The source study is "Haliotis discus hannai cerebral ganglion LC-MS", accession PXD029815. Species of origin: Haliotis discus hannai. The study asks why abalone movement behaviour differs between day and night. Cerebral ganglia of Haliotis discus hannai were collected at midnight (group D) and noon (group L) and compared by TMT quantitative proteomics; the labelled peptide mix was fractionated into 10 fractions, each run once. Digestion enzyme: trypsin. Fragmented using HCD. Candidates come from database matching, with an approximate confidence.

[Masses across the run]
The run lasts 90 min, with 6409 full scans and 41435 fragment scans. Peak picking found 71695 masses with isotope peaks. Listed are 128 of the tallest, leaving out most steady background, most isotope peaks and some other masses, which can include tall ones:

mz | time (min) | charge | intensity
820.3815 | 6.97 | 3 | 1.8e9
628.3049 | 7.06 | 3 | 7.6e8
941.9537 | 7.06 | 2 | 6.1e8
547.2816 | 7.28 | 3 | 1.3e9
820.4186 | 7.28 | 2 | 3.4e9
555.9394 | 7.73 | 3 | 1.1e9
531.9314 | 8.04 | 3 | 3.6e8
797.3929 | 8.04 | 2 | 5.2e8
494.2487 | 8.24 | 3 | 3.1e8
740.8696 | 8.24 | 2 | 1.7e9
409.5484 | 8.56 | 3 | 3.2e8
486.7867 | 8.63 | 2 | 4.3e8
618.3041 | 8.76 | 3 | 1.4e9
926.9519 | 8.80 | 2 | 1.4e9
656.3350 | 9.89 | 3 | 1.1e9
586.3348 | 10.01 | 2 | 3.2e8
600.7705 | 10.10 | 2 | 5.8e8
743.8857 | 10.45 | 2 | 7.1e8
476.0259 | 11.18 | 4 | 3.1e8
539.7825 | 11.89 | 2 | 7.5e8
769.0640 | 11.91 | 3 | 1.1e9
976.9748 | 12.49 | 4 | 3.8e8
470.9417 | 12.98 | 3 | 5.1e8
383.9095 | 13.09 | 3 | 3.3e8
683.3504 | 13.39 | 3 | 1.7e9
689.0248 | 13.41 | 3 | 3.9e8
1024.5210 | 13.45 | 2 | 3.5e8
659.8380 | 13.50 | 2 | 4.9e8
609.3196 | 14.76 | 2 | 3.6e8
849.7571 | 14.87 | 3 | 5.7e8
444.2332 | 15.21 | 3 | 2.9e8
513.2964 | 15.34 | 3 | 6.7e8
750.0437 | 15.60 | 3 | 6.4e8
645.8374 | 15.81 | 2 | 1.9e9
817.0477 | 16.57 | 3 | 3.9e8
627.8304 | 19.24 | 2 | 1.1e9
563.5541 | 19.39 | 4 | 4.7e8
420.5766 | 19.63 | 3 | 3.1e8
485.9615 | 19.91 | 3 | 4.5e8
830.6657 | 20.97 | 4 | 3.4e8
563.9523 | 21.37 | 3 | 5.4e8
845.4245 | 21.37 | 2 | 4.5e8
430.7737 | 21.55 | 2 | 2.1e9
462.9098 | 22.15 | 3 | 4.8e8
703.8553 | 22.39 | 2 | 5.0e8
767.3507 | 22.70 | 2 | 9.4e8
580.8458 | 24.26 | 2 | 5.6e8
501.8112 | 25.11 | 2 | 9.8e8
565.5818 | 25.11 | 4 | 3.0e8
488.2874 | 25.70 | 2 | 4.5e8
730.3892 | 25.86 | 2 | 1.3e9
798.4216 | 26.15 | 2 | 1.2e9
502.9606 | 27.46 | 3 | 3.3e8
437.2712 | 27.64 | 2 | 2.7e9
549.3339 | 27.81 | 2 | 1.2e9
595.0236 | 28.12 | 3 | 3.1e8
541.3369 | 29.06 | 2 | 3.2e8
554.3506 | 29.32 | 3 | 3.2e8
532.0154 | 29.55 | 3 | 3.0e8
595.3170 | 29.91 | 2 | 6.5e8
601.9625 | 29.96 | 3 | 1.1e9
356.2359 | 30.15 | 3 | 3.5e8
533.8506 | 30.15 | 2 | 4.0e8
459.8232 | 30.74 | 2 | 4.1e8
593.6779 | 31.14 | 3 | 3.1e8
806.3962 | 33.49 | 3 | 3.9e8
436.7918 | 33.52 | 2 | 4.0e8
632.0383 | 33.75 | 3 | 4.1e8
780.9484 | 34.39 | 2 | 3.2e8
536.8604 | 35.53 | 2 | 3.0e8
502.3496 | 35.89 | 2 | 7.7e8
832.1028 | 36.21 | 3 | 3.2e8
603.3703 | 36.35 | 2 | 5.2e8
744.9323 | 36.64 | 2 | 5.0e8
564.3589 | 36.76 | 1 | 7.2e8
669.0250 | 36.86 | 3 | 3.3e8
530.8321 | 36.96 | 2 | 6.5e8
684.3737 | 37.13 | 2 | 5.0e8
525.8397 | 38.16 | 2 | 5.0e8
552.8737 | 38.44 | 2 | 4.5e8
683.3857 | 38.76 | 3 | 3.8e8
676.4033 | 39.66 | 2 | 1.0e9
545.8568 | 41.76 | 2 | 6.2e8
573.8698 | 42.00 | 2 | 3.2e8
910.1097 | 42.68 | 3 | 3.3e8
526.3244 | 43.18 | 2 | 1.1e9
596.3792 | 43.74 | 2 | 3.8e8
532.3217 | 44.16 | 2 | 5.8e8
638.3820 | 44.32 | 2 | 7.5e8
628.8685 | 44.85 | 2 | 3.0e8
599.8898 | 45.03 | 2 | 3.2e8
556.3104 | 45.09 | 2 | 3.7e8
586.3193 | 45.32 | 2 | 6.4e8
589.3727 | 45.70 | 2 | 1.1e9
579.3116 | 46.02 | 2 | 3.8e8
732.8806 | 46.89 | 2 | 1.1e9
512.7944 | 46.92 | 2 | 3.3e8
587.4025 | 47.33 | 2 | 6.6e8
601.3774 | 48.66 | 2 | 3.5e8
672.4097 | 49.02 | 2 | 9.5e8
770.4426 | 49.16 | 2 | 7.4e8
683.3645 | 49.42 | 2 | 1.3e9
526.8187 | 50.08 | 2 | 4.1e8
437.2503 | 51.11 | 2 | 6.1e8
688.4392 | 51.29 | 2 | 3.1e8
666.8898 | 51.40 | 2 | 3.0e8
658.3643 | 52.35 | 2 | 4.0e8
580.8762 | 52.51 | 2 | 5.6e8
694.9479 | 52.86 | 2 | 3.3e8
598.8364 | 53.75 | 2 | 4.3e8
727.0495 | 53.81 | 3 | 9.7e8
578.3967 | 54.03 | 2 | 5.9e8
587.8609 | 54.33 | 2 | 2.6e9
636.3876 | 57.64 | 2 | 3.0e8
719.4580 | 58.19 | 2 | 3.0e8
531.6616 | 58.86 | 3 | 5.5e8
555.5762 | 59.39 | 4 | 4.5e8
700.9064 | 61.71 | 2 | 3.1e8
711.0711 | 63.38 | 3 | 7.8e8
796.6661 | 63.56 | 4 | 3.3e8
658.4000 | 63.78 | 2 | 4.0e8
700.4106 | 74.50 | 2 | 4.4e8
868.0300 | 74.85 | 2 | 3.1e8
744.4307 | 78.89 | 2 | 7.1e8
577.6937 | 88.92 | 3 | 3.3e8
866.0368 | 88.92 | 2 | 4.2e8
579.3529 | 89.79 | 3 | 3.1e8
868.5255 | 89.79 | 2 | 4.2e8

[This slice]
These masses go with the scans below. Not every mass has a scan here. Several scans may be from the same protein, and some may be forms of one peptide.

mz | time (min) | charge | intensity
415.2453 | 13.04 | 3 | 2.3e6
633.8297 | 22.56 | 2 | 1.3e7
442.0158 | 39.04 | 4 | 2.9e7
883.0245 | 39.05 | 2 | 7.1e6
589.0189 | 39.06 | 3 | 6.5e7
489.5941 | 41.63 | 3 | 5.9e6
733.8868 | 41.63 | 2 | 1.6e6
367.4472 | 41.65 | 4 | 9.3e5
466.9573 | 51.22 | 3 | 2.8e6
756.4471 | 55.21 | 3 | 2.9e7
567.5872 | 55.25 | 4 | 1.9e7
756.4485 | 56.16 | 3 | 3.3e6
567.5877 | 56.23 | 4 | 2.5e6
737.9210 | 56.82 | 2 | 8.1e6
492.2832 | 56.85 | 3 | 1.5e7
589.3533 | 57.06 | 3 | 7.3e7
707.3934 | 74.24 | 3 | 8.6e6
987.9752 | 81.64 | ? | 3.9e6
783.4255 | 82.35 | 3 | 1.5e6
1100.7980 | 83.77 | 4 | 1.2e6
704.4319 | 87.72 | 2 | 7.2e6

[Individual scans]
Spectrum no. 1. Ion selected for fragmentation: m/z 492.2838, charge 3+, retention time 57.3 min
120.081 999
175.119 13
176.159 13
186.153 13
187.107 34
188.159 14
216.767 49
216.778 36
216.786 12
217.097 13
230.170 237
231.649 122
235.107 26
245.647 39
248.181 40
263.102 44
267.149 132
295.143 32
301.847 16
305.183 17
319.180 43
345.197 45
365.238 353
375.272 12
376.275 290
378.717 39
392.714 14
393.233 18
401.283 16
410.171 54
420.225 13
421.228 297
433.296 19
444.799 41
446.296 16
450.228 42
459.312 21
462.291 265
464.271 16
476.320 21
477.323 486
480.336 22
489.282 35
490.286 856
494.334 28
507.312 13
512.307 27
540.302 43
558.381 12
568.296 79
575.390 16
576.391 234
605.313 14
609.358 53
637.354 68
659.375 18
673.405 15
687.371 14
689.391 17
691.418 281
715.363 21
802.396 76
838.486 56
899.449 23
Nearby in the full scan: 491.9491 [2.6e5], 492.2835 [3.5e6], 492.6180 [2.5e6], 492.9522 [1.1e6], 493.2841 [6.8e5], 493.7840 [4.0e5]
Suggested sequence: [TMT6plex]-PYFFDVTK[TMT6plex] [99%]
Source protein: Hemocyanin type 1 (A0A7R6RYX0, Haliotis discus)
Peak identities: 120.08 [immonium F] | 230.17 [cleaved tag] | 235.11 [int FD-CO] | 263.10 [int FD] | 267.15 [int FF-CO] | 295.14 [int FF] | 376.28 [y1] | 410.17 [int FFD] | 459.31 [y2-H2O] | 462.29 [a2] | 477.32 [y2] | 490.29 [b2] | 558.38 [y3-H2O] | 576.39 [y3] | 609.36 [a3] | 637.35 [b3] | 673.41 [y4-H2O] | 691.42 [y4] | 838.49 [y5] | 899.45 [b5]

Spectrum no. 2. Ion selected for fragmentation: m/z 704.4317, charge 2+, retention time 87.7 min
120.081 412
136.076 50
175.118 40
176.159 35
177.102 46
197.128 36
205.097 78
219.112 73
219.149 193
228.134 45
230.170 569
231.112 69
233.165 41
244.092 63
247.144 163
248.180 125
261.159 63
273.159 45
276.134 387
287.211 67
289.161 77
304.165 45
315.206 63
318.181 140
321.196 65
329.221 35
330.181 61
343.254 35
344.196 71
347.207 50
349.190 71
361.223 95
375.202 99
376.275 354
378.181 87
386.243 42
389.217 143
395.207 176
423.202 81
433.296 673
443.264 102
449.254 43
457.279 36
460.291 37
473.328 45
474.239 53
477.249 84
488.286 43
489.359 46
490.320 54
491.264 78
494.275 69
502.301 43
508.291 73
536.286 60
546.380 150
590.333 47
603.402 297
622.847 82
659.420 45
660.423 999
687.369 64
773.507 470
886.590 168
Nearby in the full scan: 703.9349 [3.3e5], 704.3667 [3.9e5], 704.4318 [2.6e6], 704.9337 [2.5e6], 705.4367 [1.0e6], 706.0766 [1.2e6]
Suggested sequence: VFAGFLLGGIGK[TMT6plex] [99%]
Source protein: Hemocyanin type 1 (A0A7R6RYX0, Haliotis discus)
Peak identities: 120.08 [immonium F] | 177.10 [int GF-CO] | 205.10 [int GF] | 219.11 [int FA] | 219.15 [a2] | 228.13 [int LGG] | 230.17 [cleaved tag] | 233.17 [int FL-CO] | 247.14 [b2] | 261.16 [int FL] | 276.13 [int FAG] | 318.18 [b3] | 347.21 [a4] | 375.20 [b4] | 376.28 [y1] | 389.22 [int AGFL] | 423.20 [int FAGF] | 433.30 [y2] | 546.38 [y3] | 603.40 [y4] | 660.42 [y5] | 773.51 [y6] | 886.59 [y7]

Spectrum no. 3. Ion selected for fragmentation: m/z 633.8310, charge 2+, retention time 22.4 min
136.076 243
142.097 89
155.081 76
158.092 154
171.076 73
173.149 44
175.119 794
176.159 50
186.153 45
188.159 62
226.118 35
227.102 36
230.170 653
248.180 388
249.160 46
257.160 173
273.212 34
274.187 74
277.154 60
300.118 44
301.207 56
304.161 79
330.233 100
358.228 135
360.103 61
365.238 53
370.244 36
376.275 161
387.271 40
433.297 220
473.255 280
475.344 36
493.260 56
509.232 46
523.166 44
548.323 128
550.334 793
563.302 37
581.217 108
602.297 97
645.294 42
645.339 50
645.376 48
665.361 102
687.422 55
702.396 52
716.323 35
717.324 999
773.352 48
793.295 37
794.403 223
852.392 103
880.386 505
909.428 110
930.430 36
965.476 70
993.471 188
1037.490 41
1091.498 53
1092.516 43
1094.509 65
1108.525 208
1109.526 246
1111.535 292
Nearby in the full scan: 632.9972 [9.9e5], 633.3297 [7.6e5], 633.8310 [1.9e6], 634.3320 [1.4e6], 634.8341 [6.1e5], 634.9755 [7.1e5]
Suggested sequence: [TMT6plex]-QN[Deamidated]EDYIVR [99%]
Source protein: Hemocyanin type 1 (A0A7R6RYX0, Haliotis discus)
Peak identities: 136.08 [immonium Y] | 158.09 [y1-NH3] | 175.12 [y1] | 230.17 [cleaved tag] | 249.16 [int YI-CO] | 257.16 [y2-NH3] | 274.19 [y2] | 277.15 [int YI] | 330.23 [a1] | 358.23 [b1] | 360.10 [int N[Deamidated]ED] | 370.24 [y3-NH3] | 387.27 [y3] | 473.26 [b2] | 523.17 [int N[Deamidated]EDY] | 550.33 [y4] | 602.30 [b3] | 665.36 [y5] | 717.32 [b4] | 794.40 [y6] | 852.39 [a5] | 880.39 [b5] | 909.43 [y7] | 965.48 [a6] | 993.47 [b6]

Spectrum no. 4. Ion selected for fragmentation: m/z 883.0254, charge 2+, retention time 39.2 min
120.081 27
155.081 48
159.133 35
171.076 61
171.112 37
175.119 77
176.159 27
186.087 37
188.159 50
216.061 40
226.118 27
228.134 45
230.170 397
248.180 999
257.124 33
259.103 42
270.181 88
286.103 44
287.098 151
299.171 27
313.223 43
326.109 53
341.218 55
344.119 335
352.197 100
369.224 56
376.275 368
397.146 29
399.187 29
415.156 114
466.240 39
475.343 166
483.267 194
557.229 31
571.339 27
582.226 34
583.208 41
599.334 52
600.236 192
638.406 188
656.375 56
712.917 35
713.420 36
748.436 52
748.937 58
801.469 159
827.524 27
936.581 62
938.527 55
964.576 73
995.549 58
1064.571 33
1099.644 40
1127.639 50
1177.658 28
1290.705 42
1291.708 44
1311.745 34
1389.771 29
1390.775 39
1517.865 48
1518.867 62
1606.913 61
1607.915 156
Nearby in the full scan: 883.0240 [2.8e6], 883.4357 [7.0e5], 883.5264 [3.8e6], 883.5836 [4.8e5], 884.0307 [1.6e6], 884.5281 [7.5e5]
Suggested sequence: [TMT6plex]-LGVALSGHYYVK[TMT6plex] [99%]
Source protein: Hemocyanin type 1 (A0A7R6RYX0, Haliotis discus)
Peak identities: 228.13 [int GVA] | 230.17 [cleaved tag] | 341.22 [int GVAL] | 376.28 [y1] | 475.34 [y2] | 638.41 [y3] | 801.47 [y4] | 827.52 [b7] | 936.58 [a8] | 938.53 [y5] | 964.58 [b8] | 995.55 [y6] | 1064.57 [y7-H2O] | 1099.64 [a9] | 1127.64 [b9] | 1177.66 [y8-H2O] | 1290.71 [b10] | 1291.71 [b10 13C] | 1389.77 [b11] | 1390.78 [b11 13C]

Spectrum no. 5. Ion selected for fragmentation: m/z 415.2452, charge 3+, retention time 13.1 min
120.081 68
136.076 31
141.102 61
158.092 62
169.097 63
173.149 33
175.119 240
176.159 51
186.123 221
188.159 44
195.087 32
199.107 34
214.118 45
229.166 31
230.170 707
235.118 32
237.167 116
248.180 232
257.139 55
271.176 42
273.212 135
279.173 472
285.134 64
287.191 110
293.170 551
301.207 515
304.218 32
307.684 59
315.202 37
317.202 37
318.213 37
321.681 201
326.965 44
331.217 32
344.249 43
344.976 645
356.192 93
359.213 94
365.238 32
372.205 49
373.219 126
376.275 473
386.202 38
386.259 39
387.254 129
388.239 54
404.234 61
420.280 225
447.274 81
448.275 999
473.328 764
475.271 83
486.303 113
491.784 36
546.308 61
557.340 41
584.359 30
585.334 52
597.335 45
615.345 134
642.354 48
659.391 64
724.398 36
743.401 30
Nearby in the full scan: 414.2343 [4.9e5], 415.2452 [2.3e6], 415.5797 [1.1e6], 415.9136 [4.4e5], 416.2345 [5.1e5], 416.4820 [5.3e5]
Suggested sequence: [TMT6plex]-AFHGEPK[TMT6plex] [98%]
Source protein: Hemocyanin type 1 (A0A7R6RYX0, Haliotis discus)
Peak identities: 120.08 [immonium F] | 195.09 [int HG] | 230.17 [cleaved tag] | 237.17 [y2^2] | 257.14 [int FH-CO] | 273.21 [a1] | 285.13 [int FH] | 293.17 [b3^2] | 301.21 [b1] | 321.68 [b4^2] | 376.28 [y1] | 386.20 [b5^2] | 420.28 [a2] | 448.28 [b2] | 473.33 [y2] | 557.34 [a3] | 584.36 [y3-H2O] | 585.33 [b3] | 642.35 [b4] | 659.39 [y4]

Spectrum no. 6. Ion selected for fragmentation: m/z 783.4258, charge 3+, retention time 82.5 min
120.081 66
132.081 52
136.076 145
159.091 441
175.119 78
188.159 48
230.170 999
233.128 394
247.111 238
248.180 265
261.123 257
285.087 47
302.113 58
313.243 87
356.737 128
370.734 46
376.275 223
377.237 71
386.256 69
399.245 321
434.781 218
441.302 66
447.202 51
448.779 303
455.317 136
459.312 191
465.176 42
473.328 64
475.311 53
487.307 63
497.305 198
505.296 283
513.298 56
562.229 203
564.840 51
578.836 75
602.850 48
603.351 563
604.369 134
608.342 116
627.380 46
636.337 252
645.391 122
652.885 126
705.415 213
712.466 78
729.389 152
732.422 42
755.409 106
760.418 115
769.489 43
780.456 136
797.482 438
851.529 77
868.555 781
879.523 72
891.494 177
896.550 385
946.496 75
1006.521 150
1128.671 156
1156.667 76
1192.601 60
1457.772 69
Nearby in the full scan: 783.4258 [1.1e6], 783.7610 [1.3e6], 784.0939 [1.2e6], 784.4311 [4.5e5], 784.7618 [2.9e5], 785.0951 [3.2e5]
Suggested sequence: [TMT6plex]-RGSPIGVPYWDWTK[TMT6plex]PM [99%]
Source protein: Hemocyanin type 1 (A0A7R6RYX0, Haliotis discus)
Peak identities: 136.08 [immonium Y] | 159.09 [immonium W] | 230.17 [cleaved tag] | 247.11 [y2] | 370.73 [b5^2] | 399.25 [b6^2] | 447.20 [int PYW] | 448.78 [b7^2] | 465.18 [int YWD] | 497.31 [b8^2] | 513.30 [b3-NH3] | 562.23 [int PYWD] | 578.84 [b9^2] | 604.37 [y3] | 627.38 [b4] | 645.39 [int WTK[TMT6plex]] | 705.42 [y4] | 729.39 [b11^2] | 760.42 [int DWTK[TMT6plex]] | 769.49 [a6] | 780.46 [b6-NH3] | 797.48 [b6] | 868.56 [a7] | 879.52 [b7-NH3] | 891.49 [y5] | 896.55 [b7] | 1006.52 [y6] | 1128.67 [a9] | 1156.67 [b9] | 1192.60 [y7] | 1457.77 [b11]

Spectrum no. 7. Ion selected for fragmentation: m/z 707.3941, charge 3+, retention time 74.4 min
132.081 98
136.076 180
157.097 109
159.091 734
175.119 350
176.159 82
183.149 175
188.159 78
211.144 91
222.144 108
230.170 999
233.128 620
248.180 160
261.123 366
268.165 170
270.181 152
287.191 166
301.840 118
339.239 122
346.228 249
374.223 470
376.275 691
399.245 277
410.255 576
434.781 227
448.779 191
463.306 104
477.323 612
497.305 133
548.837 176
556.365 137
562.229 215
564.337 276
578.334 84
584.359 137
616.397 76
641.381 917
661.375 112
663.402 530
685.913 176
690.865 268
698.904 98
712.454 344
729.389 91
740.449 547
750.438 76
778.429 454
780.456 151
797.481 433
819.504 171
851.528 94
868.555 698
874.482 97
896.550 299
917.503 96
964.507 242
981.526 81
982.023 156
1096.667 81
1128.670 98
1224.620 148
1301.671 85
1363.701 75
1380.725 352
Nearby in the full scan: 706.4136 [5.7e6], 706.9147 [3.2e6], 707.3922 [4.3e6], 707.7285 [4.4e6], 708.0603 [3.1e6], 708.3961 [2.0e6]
Compared with scan 6, this peptide measures about 228.10 Da lighter. Recurring here: scan 6's b6, b6^2, b7, b7^2, b8^2 and b11^2. Shifted by that mass: that scan's y3 to 376.28 (y1 here), y4 to 477.32 (y2 here), y5 to 663.40 (y3 here), y6 to 778.43 (y4 here), y7 to 964.51 (y5 here).
Suggested sequence: [TMT6plex]-RGSPIGVPYWDWTK[TMT6plex] [99%]
Source protein: Hemocyanin type 1 (A0A7R6RYX0, Haliotis discus)
Peak identities: 136.08 [immonium Y] | 159.09 [immonium W] | 230.17 [cleaved tag] | 268.17 [int PIG] | 270.18 [int IGV] | 376.28 [y1] | 399.25 [b6^2] | 448.78 [b7^2] | 477.32 [y2] | 497.31 [b8^2] | 562.23 [int PYWD] | 663.40 [y3] | 690.87 [y9^2] | 729.39 [b11^2] | 778.43 [y4] | 780.46 [b6-NH3] | 797.48 [b6] | 868.56 [a7] | 896.55 [b7] | 964.51 [y5] | 1224.62 [y7] | 1380.73 [y9]

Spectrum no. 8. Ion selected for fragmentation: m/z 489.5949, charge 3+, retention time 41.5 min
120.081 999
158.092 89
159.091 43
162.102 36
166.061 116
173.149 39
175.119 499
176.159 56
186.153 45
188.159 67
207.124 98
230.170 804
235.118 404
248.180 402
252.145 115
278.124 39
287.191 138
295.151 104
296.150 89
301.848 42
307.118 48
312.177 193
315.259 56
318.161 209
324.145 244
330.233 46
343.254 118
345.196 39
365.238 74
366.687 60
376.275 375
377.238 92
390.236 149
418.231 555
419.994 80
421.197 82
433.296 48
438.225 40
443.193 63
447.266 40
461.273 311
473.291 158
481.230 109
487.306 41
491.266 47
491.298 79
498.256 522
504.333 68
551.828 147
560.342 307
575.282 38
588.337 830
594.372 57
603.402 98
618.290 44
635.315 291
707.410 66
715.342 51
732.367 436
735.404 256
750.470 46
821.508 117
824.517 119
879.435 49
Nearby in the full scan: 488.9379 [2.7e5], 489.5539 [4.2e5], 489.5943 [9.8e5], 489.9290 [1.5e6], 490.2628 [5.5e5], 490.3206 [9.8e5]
Suggested sequence: [TMT6plex]-GMAVFPHWHR [99%]
Source protein: Hemocyanin type 1 (A0A7R6RYX0, Haliotis discus)
Peak identities: 120.08 [immonium F] | 158.09 [y1-NH3] | 159.09 [immonium W] | 175.12 [y1] | 207.12 [int PH-CO] | 230.17 [cleaved tag] | 235.12 [int PH] | 287.19 [b1] | 295.15 [y2-NH3] | 296.15 [int HW-CO] | 312.18 [y2] | 318.16 [y4^2] | 324.15 [int HW] | 366.69 [y5^2] | 390.24 [a2] | 418.23 [b2] | 421.20 [int PHW] | 461.27 [a3] | 481.23 [y3-NH3] | 498.26 [y3] | 560.34 [a4] | 588.34 [b4] | 618.29 [y4-NH3] | 635.32 [y4] | 707.41 [a5] | 715.34 [y5-NH3] | 732.37 [y5] | 735.40 [b5] | 879.44 [y6]

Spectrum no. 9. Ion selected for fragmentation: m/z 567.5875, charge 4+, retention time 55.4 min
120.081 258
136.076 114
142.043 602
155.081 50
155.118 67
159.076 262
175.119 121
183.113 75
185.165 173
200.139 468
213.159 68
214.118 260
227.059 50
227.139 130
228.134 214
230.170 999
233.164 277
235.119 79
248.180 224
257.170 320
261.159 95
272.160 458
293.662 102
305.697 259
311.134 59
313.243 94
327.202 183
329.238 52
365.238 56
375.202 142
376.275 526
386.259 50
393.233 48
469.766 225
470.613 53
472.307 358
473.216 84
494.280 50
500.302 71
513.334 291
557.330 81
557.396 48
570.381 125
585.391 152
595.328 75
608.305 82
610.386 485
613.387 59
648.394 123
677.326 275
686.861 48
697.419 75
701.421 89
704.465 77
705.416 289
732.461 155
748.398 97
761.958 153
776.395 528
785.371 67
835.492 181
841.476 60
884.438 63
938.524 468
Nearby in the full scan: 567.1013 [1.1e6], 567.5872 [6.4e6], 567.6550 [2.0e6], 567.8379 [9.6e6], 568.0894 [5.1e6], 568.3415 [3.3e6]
Suggested sequence: SALVNIFINK[TMT6plex]PGSSPHK[TMT6plex] [99%]
Source protein: Hemocyanin type 1 (A0A7R6RYX0, Haliotis discus)
Peak identities: 120.08 [immonium F] | 159.08 [b2] | 230.17 [cleaved tag] | 257.17 [y2^2] | 272.16 [b3] | 305.70 [y3^2] | 327.20 [int LVN] | 375.20 [int NIF] | 376.28 [y1] | 469.77 [y7^2] | 470.61 [y9^3] | 513.33 [y2] | 557.33 [y11^3] | 585.39 [int INK[TMT6plex]] | 610.39 [y3] | 648.39 [y8^2] | 697.42 [y4] | 705.42 [y9^2] | 732.46 [int FINK[TMT6plex]] | 761.96 [y10^2] | 835.49 [y11^2] | 841.48 [y6] | 938.52 [y7]

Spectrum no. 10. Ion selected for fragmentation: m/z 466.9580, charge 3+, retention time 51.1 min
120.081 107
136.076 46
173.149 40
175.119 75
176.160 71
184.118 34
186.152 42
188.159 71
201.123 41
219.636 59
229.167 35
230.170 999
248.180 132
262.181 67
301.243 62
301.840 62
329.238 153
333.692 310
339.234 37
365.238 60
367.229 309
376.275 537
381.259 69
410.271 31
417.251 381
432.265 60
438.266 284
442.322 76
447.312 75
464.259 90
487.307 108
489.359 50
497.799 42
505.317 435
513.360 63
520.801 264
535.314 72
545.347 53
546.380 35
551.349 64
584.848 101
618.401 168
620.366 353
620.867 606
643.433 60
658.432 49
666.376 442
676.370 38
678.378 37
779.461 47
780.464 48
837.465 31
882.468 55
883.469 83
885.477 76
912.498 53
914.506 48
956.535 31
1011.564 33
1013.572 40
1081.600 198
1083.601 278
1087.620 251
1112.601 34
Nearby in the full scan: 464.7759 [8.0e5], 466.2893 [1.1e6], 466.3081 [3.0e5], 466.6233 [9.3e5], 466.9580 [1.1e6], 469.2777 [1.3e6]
Suggested sequence: [TMT6plex]-HALDLLEK[TMT6plex] via the M+2 peak [99%]
Source protein: Hemocyanin type 1 (A0A7R6RYX0, Haliotis discus)
Peak identities: 184.12 [b1^2] | 219.64 [b2^2] | 230.17 [cleaved tag] | 333.69 [b4^2] | 339.23 [a1] | 367.23 [b1] | 376.28 [y1] | 410.27 [a2] | 438.27 [b2] | 487.31 [y2-H2O] | 505.32 [y2] | 551.35 [b3] | 618.40 [y3] | 666.38 [b4] | 779.46 [b5] | 780.46 [b5 13C]

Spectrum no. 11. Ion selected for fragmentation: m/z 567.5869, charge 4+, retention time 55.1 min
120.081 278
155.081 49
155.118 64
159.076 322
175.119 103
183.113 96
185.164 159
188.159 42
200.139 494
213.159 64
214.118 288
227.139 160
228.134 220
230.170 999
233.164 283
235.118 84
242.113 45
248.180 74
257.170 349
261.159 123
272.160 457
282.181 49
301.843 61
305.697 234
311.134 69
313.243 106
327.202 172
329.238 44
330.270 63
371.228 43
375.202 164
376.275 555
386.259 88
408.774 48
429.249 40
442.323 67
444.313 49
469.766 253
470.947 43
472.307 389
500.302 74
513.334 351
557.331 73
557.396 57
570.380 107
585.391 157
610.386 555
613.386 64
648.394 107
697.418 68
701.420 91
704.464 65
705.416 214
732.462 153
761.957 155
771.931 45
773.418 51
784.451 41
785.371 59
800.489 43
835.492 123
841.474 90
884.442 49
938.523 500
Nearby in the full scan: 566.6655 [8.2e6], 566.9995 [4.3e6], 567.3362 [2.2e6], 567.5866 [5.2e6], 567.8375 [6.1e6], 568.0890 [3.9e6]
The same precursor as scan 9 and at about the same time. Shared peaks include scan 9's y6, y7, y7^2, y8^2, y9^2, y10^2, y11^2 and y11^3.
Suggested sequence: SALVNIFINK[TMT6plex]PGSSPHK[TMT6plex] [99%]
Source protein: Hemocyanin type 1 (A0A7R6RYX0, Haliotis discus)
Peak identities: 120.08 [immonium F] | 155.08 [int PG] | 159.08 [b2] | 185.16 [int LV-CO] | 200.14 [int NI-CO] | 213.16 [int LV] | 214.12 [int VN] | 228.13 [int NI] | 230.17 [cleaved tag] | 233.16 [int IF-CO] | 235.12 [int PH] | 242.11 [int PGS] | 257.17 [y2^2] | 261.16 [int IF] | 272.16 [b3] | 305.70 [y3^2] | 327.20 [int LVN] | 371.23 [b4] | 375.20 [int NIF] | 376.28 [y1] | 444.31 [int NK[TMT6plex]-CO] | 469.77 [y7^2] | 472.31 [int NK[TMT6plex]] | 513.33 [y2] | 557.33 [y11^3] | 585.39 [int INK[TMT6plex]] | 610.39 [y3] | 648.39 [y8^2] | 697.42 [y4] | 705.42 [y9^2] | 732.46 [int FINK[TMT6plex]] | 761.96 [y10^2] | 784.45 [y5] | 835.49 [y11^2] | 841.47 [y6] | 938.52 [y7]

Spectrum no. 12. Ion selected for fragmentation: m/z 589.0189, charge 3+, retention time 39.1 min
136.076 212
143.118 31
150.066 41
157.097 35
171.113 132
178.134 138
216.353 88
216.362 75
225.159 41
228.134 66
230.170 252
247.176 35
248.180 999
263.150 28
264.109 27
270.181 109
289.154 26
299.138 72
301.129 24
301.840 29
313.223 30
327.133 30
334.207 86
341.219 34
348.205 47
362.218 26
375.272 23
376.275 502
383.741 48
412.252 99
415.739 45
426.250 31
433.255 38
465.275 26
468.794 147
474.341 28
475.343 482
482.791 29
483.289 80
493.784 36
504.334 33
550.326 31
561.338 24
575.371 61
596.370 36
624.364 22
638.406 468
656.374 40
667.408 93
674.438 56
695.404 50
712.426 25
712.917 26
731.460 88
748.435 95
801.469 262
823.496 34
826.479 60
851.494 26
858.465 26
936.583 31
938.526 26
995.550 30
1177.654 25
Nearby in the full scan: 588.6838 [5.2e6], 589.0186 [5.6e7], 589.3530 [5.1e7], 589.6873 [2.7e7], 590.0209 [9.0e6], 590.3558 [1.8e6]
Same neutral mass as scan 4, at another charge and at about the same time. Shared peaks include that scan's y1, y2, y3, y4, y5 and y6.
Suggested sequence: [TMT6plex]-LGVALSGHYYVK[TMT6plex] [99%]
Source protein: Hemocyanin type 1 (A0A7R6RYX0, Haliotis discus)
Peak identities: 136.08 [immonium Y] | 228.13 [int GVA] | 230.17 [cleaved tag] | 341.22 [int GVAL] | 376.28 [y1] | 475.34 [y2] | 482.79 [b8^2] | 638.41 [y3] | 801.47 [y4] | 938.53 [y5] | 995.55 [y6] | 1177.65 [y8-H2O]

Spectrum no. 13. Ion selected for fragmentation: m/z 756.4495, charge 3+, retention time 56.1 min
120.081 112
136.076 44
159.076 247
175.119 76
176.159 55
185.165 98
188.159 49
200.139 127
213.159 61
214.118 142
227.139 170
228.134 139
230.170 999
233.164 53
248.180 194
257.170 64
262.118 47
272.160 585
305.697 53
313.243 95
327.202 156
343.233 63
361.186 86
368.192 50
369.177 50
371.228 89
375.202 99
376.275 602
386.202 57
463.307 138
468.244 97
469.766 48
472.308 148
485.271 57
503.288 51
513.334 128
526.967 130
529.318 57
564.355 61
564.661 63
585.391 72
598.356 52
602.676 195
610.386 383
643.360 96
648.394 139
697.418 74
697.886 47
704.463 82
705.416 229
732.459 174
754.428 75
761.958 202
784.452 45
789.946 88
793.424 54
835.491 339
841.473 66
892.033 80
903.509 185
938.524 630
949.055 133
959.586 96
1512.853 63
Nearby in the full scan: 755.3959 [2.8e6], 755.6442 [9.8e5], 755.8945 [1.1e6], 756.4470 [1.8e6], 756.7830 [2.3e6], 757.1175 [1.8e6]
The same neutral mass as scan 9, at another charge. Recurring here: scan 9's y4, y6, y7, y7^2, y8^2, y9^2, y10^2 and y11^2.
Suggested sequence: SALVNIFINK[TMT6plex]PGSSPHK[TMT6plex] [99%]
Source protein: Hemocyanin type 1 (A0A7R6RYX0, Haliotis discus)
Peak identities: 120.08 [immonium F] | 159.08 [b2] | 185.17 [int LV-CO] | 200.14 [int NI-CO] | 213.16 [int LV] | 214.12 [int VN] | 228.13 [int NI] | 230.17 [cleaved tag] | 257.17 [y2^2] | 272.16 [b3] | 305.70 [y3^2] | 327.20 [int LVN] | 343.23 [a4] | 371.23 [b4] | 375.20 [int NIF] | 376.28 [y1] | 468.24 [b5-NH3] | 469.77 [y7^2] | 472.31 [int NK[TMT6plex]] | 485.27 [b5] | 513.33 [y2] | 585.39 [int INK[TMT6plex]] | 598.36 [b6] | 610.39 [y3] | 648.39 [y8^2] | 697.42 [y4] | 705.42 [y9^2] | 732.46 [int FINK[TMT6plex]] | 761.96 [y10^2] | 784.45 [y5] | 835.49 [y11^2] | 841.47 [y6] | 892.03 [y12^2] | 938.52 [y7] | 949.06 [y13^2]

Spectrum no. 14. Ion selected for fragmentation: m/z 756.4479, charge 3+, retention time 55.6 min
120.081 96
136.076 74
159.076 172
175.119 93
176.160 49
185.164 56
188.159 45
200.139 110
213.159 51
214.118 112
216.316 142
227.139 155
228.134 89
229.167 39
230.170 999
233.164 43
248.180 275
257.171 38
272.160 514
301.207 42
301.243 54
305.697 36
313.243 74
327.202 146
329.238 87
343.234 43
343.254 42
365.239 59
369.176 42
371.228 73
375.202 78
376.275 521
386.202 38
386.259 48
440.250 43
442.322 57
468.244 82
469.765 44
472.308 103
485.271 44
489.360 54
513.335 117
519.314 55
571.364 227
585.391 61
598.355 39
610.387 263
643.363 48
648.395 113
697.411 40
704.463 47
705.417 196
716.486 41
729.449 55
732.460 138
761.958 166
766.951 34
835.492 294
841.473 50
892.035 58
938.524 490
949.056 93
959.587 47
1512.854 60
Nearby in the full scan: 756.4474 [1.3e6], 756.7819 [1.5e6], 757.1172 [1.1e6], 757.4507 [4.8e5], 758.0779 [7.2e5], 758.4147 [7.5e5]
Same neutral mass as scan 9, in a different charge state and at about the same time. The peaks in common include scan 9's y3^2, y6, y7, y7^2, y8^2, y9^2, y10^2 and y11^2.
Suggested sequence: SALVNIFINK[TMT6plex]PGSSPHK[TMT6plex] [99%]
Source protein: Hemocyanin type 1 (A0A7R6RYX0, Haliotis discus)
Peak identities: 120.08 [immonium F] | 159.08 [b2] | 185.16 [int LV-CO] | 200.14 [int NI-CO] | 213.16 [int LV] | 214.12 [int VN] | 228.13 [int NI] | 230.17 [cleaved tag] | 257.17 [y2^2] | 272.16 [b3] | 305.70 [y3^2] | 327.20 [int LVN] | 343.23 [a4] | 371.23 [b4] | 375.20 [int NIF] | 376.28 [y1] | 468.24 [b5-NH3] | 469.77 [y7^2] | 472.31 [int NK[TMT6plex]] | 485.27 [b5] | 513.34 [y2] | 585.39 [int INK[TMT6plex]] | 598.36 [b6] | 610.39 [y3] | 648.40 [y8^2] | 705.42 [y9^2] | 732.46 [int FINK[TMT6plex]] | 761.96 [y10^2] | 835.49 [y11^2] | 841.47 [y6] | 892.04 [y12^2] | 938.52 [y7] | 949.06 [y13^2]

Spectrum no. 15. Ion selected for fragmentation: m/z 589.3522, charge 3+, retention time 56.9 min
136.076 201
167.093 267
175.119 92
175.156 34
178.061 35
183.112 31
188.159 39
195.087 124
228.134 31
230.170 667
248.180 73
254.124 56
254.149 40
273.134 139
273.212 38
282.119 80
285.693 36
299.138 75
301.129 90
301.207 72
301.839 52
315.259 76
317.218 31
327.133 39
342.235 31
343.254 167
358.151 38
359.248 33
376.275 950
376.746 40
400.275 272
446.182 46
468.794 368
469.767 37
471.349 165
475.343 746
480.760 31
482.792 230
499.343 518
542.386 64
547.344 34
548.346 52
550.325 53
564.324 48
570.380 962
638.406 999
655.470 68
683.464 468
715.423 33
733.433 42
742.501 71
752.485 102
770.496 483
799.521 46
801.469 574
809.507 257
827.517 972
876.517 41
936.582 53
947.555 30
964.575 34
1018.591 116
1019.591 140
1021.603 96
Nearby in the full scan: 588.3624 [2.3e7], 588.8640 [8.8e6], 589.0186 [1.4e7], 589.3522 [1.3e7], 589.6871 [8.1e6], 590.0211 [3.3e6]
Suggested sequence: [TMT6plex]-LGVALSGHYYVK[TMT6plex] via the M+1 peak [99%]
Source protein: Hemocyanin type 1 (A0A7R6RYX0, Haliotis discus)
Peak identities: 136.08 [immonium Y] | 167.09 [int GH-CO] | 195.09 [int GH] | 228.13 [int GVA] | 230.17 [cleaved tag] | 273.13 [int HY-CO] | 282.12 [int SGH] | 299.14 [int YY-CO] | 301.13 [int HY] | 315.26 [a1] | 327.13 [int YY] | 343.25 [b1] | 358.15 [int GHY] | 359.25 [y1-NH3] | 376.28 [y1] | 400.28 [b2] | 469.77 [y5^2] | 471.35 [a3] | 475.34 [y2] | 482.79 [b8^2] | 499.34 [b3] | 542.39 [a4] | 564.32 [b9^2] | 570.38 [b4] | 638.41 [y3] | 655.47 [a5] | 683.46 [b5] | 742.50 [a6] | 752.49 [b6-H2O] | 770.50 [b6] | 799.52 [a7] | 801.47 [y4] | 809.51 [b7-H2O] | 827.52 [b7] | 936.58 [a8] | 964.58 [b8]

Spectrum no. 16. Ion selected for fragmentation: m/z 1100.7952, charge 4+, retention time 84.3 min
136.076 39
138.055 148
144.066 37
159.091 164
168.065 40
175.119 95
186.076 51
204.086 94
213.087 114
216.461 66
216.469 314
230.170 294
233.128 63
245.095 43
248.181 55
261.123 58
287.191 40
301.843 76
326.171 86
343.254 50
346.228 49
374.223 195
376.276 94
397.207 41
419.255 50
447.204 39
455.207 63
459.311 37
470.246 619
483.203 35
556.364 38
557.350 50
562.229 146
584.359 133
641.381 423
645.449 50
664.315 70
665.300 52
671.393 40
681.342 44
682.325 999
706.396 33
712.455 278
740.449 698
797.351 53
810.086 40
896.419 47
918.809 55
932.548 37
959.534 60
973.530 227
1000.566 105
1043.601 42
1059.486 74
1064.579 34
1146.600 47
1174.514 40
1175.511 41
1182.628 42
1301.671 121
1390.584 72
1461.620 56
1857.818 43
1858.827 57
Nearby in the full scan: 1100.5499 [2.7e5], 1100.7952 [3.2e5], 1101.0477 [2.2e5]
Suggested sequence: [TMT6plex]-GSPIGVPYWDWTK[TMT6plex]PM[Oxidation]THLPDLAASEDYVDPN[Deamidated]GHTR via the M+2 peak [90%]
Source protein: Hemocyanin type 1 (A0A7R6RYX0, Haliotis discus)
Peak identities: 136.08 [immonium Y] | 159.09 [immonium W] | 175.12 [y1] | 213.09 [int PD] | 230.17 [cleaved tag] | 233.13 [int PY-CO] | 245.10 [int PM[Oxidation]] | 261.12 [int PY] | 287.19 [b1] | 326.17 [int LPD] | 346.23 [a2] | 374.22 [b2] | 397.21 [int PDLA] | 447.20 [int PYW] | 459.31 [int TK[TMT6plex]] | 470.25 [y4] | 483.20 [int PM[Oxidation]TH] | 556.36 [a4] | 562.23 [int PYWD] | 584.36 [b4] | 641.38 [b5] | 664.32 [y6-H2O] | 665.30 [y6-NH3] | 682.33 [y6] | 712.46 [a6] | 740.45 [b6] | 797.35 [y7] | 810.09 [b17^3] | 896.42 [y8] | 973.53 [b13^2] | 1000.57 [b8] | 1059.49 [y9] | 1174.51 [y10] | 1175.51 [y10 13C] | 1301.67 [b10] | 1390.58 [y12] | 1461.62 [y13] | 1857.82 [y17] | 1858.83 [y17 13C]

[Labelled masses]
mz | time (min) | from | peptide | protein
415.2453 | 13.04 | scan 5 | [TMT6plex]-AFHGEPK[TMT6plex] | Hemocyanin type 1 (A0A7R6RYX0)
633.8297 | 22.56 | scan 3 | [TMT6plex]-QN[Deamidated]EDYIVR | Hemocyanin type 1 (A0A7R6RYX0)
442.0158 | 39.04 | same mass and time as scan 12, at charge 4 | [TMT6plex]-LGVALSGHYYVK[TMT6plex] | Hemocyanin type 1 (A0A7R6RYX0)
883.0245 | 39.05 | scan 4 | [TMT6plex]-LGVALSGHYYVK[TMT6plex] | Hemocyanin type 1 (A0A7R6RYX0)
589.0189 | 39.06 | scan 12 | [TMT6plex]-LGVALSGHYYVK[TMT6plex] | Hemocyanin type 1 (A0A7R6RYX0)
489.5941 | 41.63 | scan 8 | [TMT6plex]-GMAVFPHWHR | Hemocyanin type 1 (A0A7R6RYX0)
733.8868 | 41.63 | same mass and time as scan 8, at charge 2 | [TMT6plex]-GMAVFPHWHR | Hemocyanin type 1 (A0A7R6RYX0)
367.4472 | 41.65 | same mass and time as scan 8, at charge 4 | [TMT6plex]-GMAVFPHWHR | Hemocyanin type 1 (A0A7R6RYX0)
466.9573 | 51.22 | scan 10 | [TMT6plex]-HALDLLEK[TMT6plex] via the M+2 peak | Hemocyanin type 1 (A0A7R6RYX0)
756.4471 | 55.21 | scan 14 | SALVNIFINK[TMT6plex]PGSSPHK[TMT6plex] | Hemocyanin type 1 (A0A7R6RYX0)
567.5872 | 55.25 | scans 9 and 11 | SALVNIFINK[TMT6plex]PGSSPHK[TMT6plex] | Hemocyanin type 1 (A0A7R6RYX0)
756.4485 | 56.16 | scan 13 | SALVNIFINK[TMT6plex]PGSSPHK[TMT6plex] | Hemocyanin type 1 (A0A7R6RYX0)
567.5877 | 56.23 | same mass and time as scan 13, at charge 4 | SALVNIFINK[TMT6plex]PGSSPHK[TMT6plex] | Hemocyanin type 1 (A0A7R6RYX0)
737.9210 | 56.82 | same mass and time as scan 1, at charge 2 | [TMT6plex]-PYFFDVTK[TMT6plex] | Hemocyanin type 1 (A0A7R6RYX0)
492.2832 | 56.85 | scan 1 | [TMT6plex]-PYFFDVTK[TMT6plex] | Hemocyanin type 1 (A0A7R6RYX0)
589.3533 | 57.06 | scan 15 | [TMT6plex]-LGVALSGHYYVK[TMT6plex] via the M+1 peak | Hemocyanin type 1 (A0A7R6RYX0)
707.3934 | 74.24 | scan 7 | [TMT6plex]-RGSPIGVPYWDWTK[TMT6plex] | Hemocyanin type 1 (A0A7R6RYX0)
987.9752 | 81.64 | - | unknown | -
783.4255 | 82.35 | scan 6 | [TMT6plex]-RGSPIGVPYWDWTK[TMT6plex]PM | Hemocyanin type 1 (A0A7R6RYX0)
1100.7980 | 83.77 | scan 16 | [TMT6plex]-GSPIGVPYWDWTK[TMT6plex]PM[Oxidation]THLPDLAASEDYVDPN[Deamidated]GHTR via the M+2 peak | Hemocyanin type 1 (A0A7R6RYX0)
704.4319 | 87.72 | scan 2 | VFAGFLLGGIGK[TMT6plex] | Hemocyanin type 1 (A0A7R6RYX0)

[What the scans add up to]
- Scans 1, 2, 3, 4, 5, 6, 7, 8, 9, 10, 11, 12, 13, 14, 15 and 16: 11 peptides of Hemocyanin type 1 (A0A7R6RYX0, Haliotis discus). These scans cover residues 374-381, 386-397, 435-442, 522-557, 745-773, 872-879, 891-897 and 914-923 of its 3420 residues.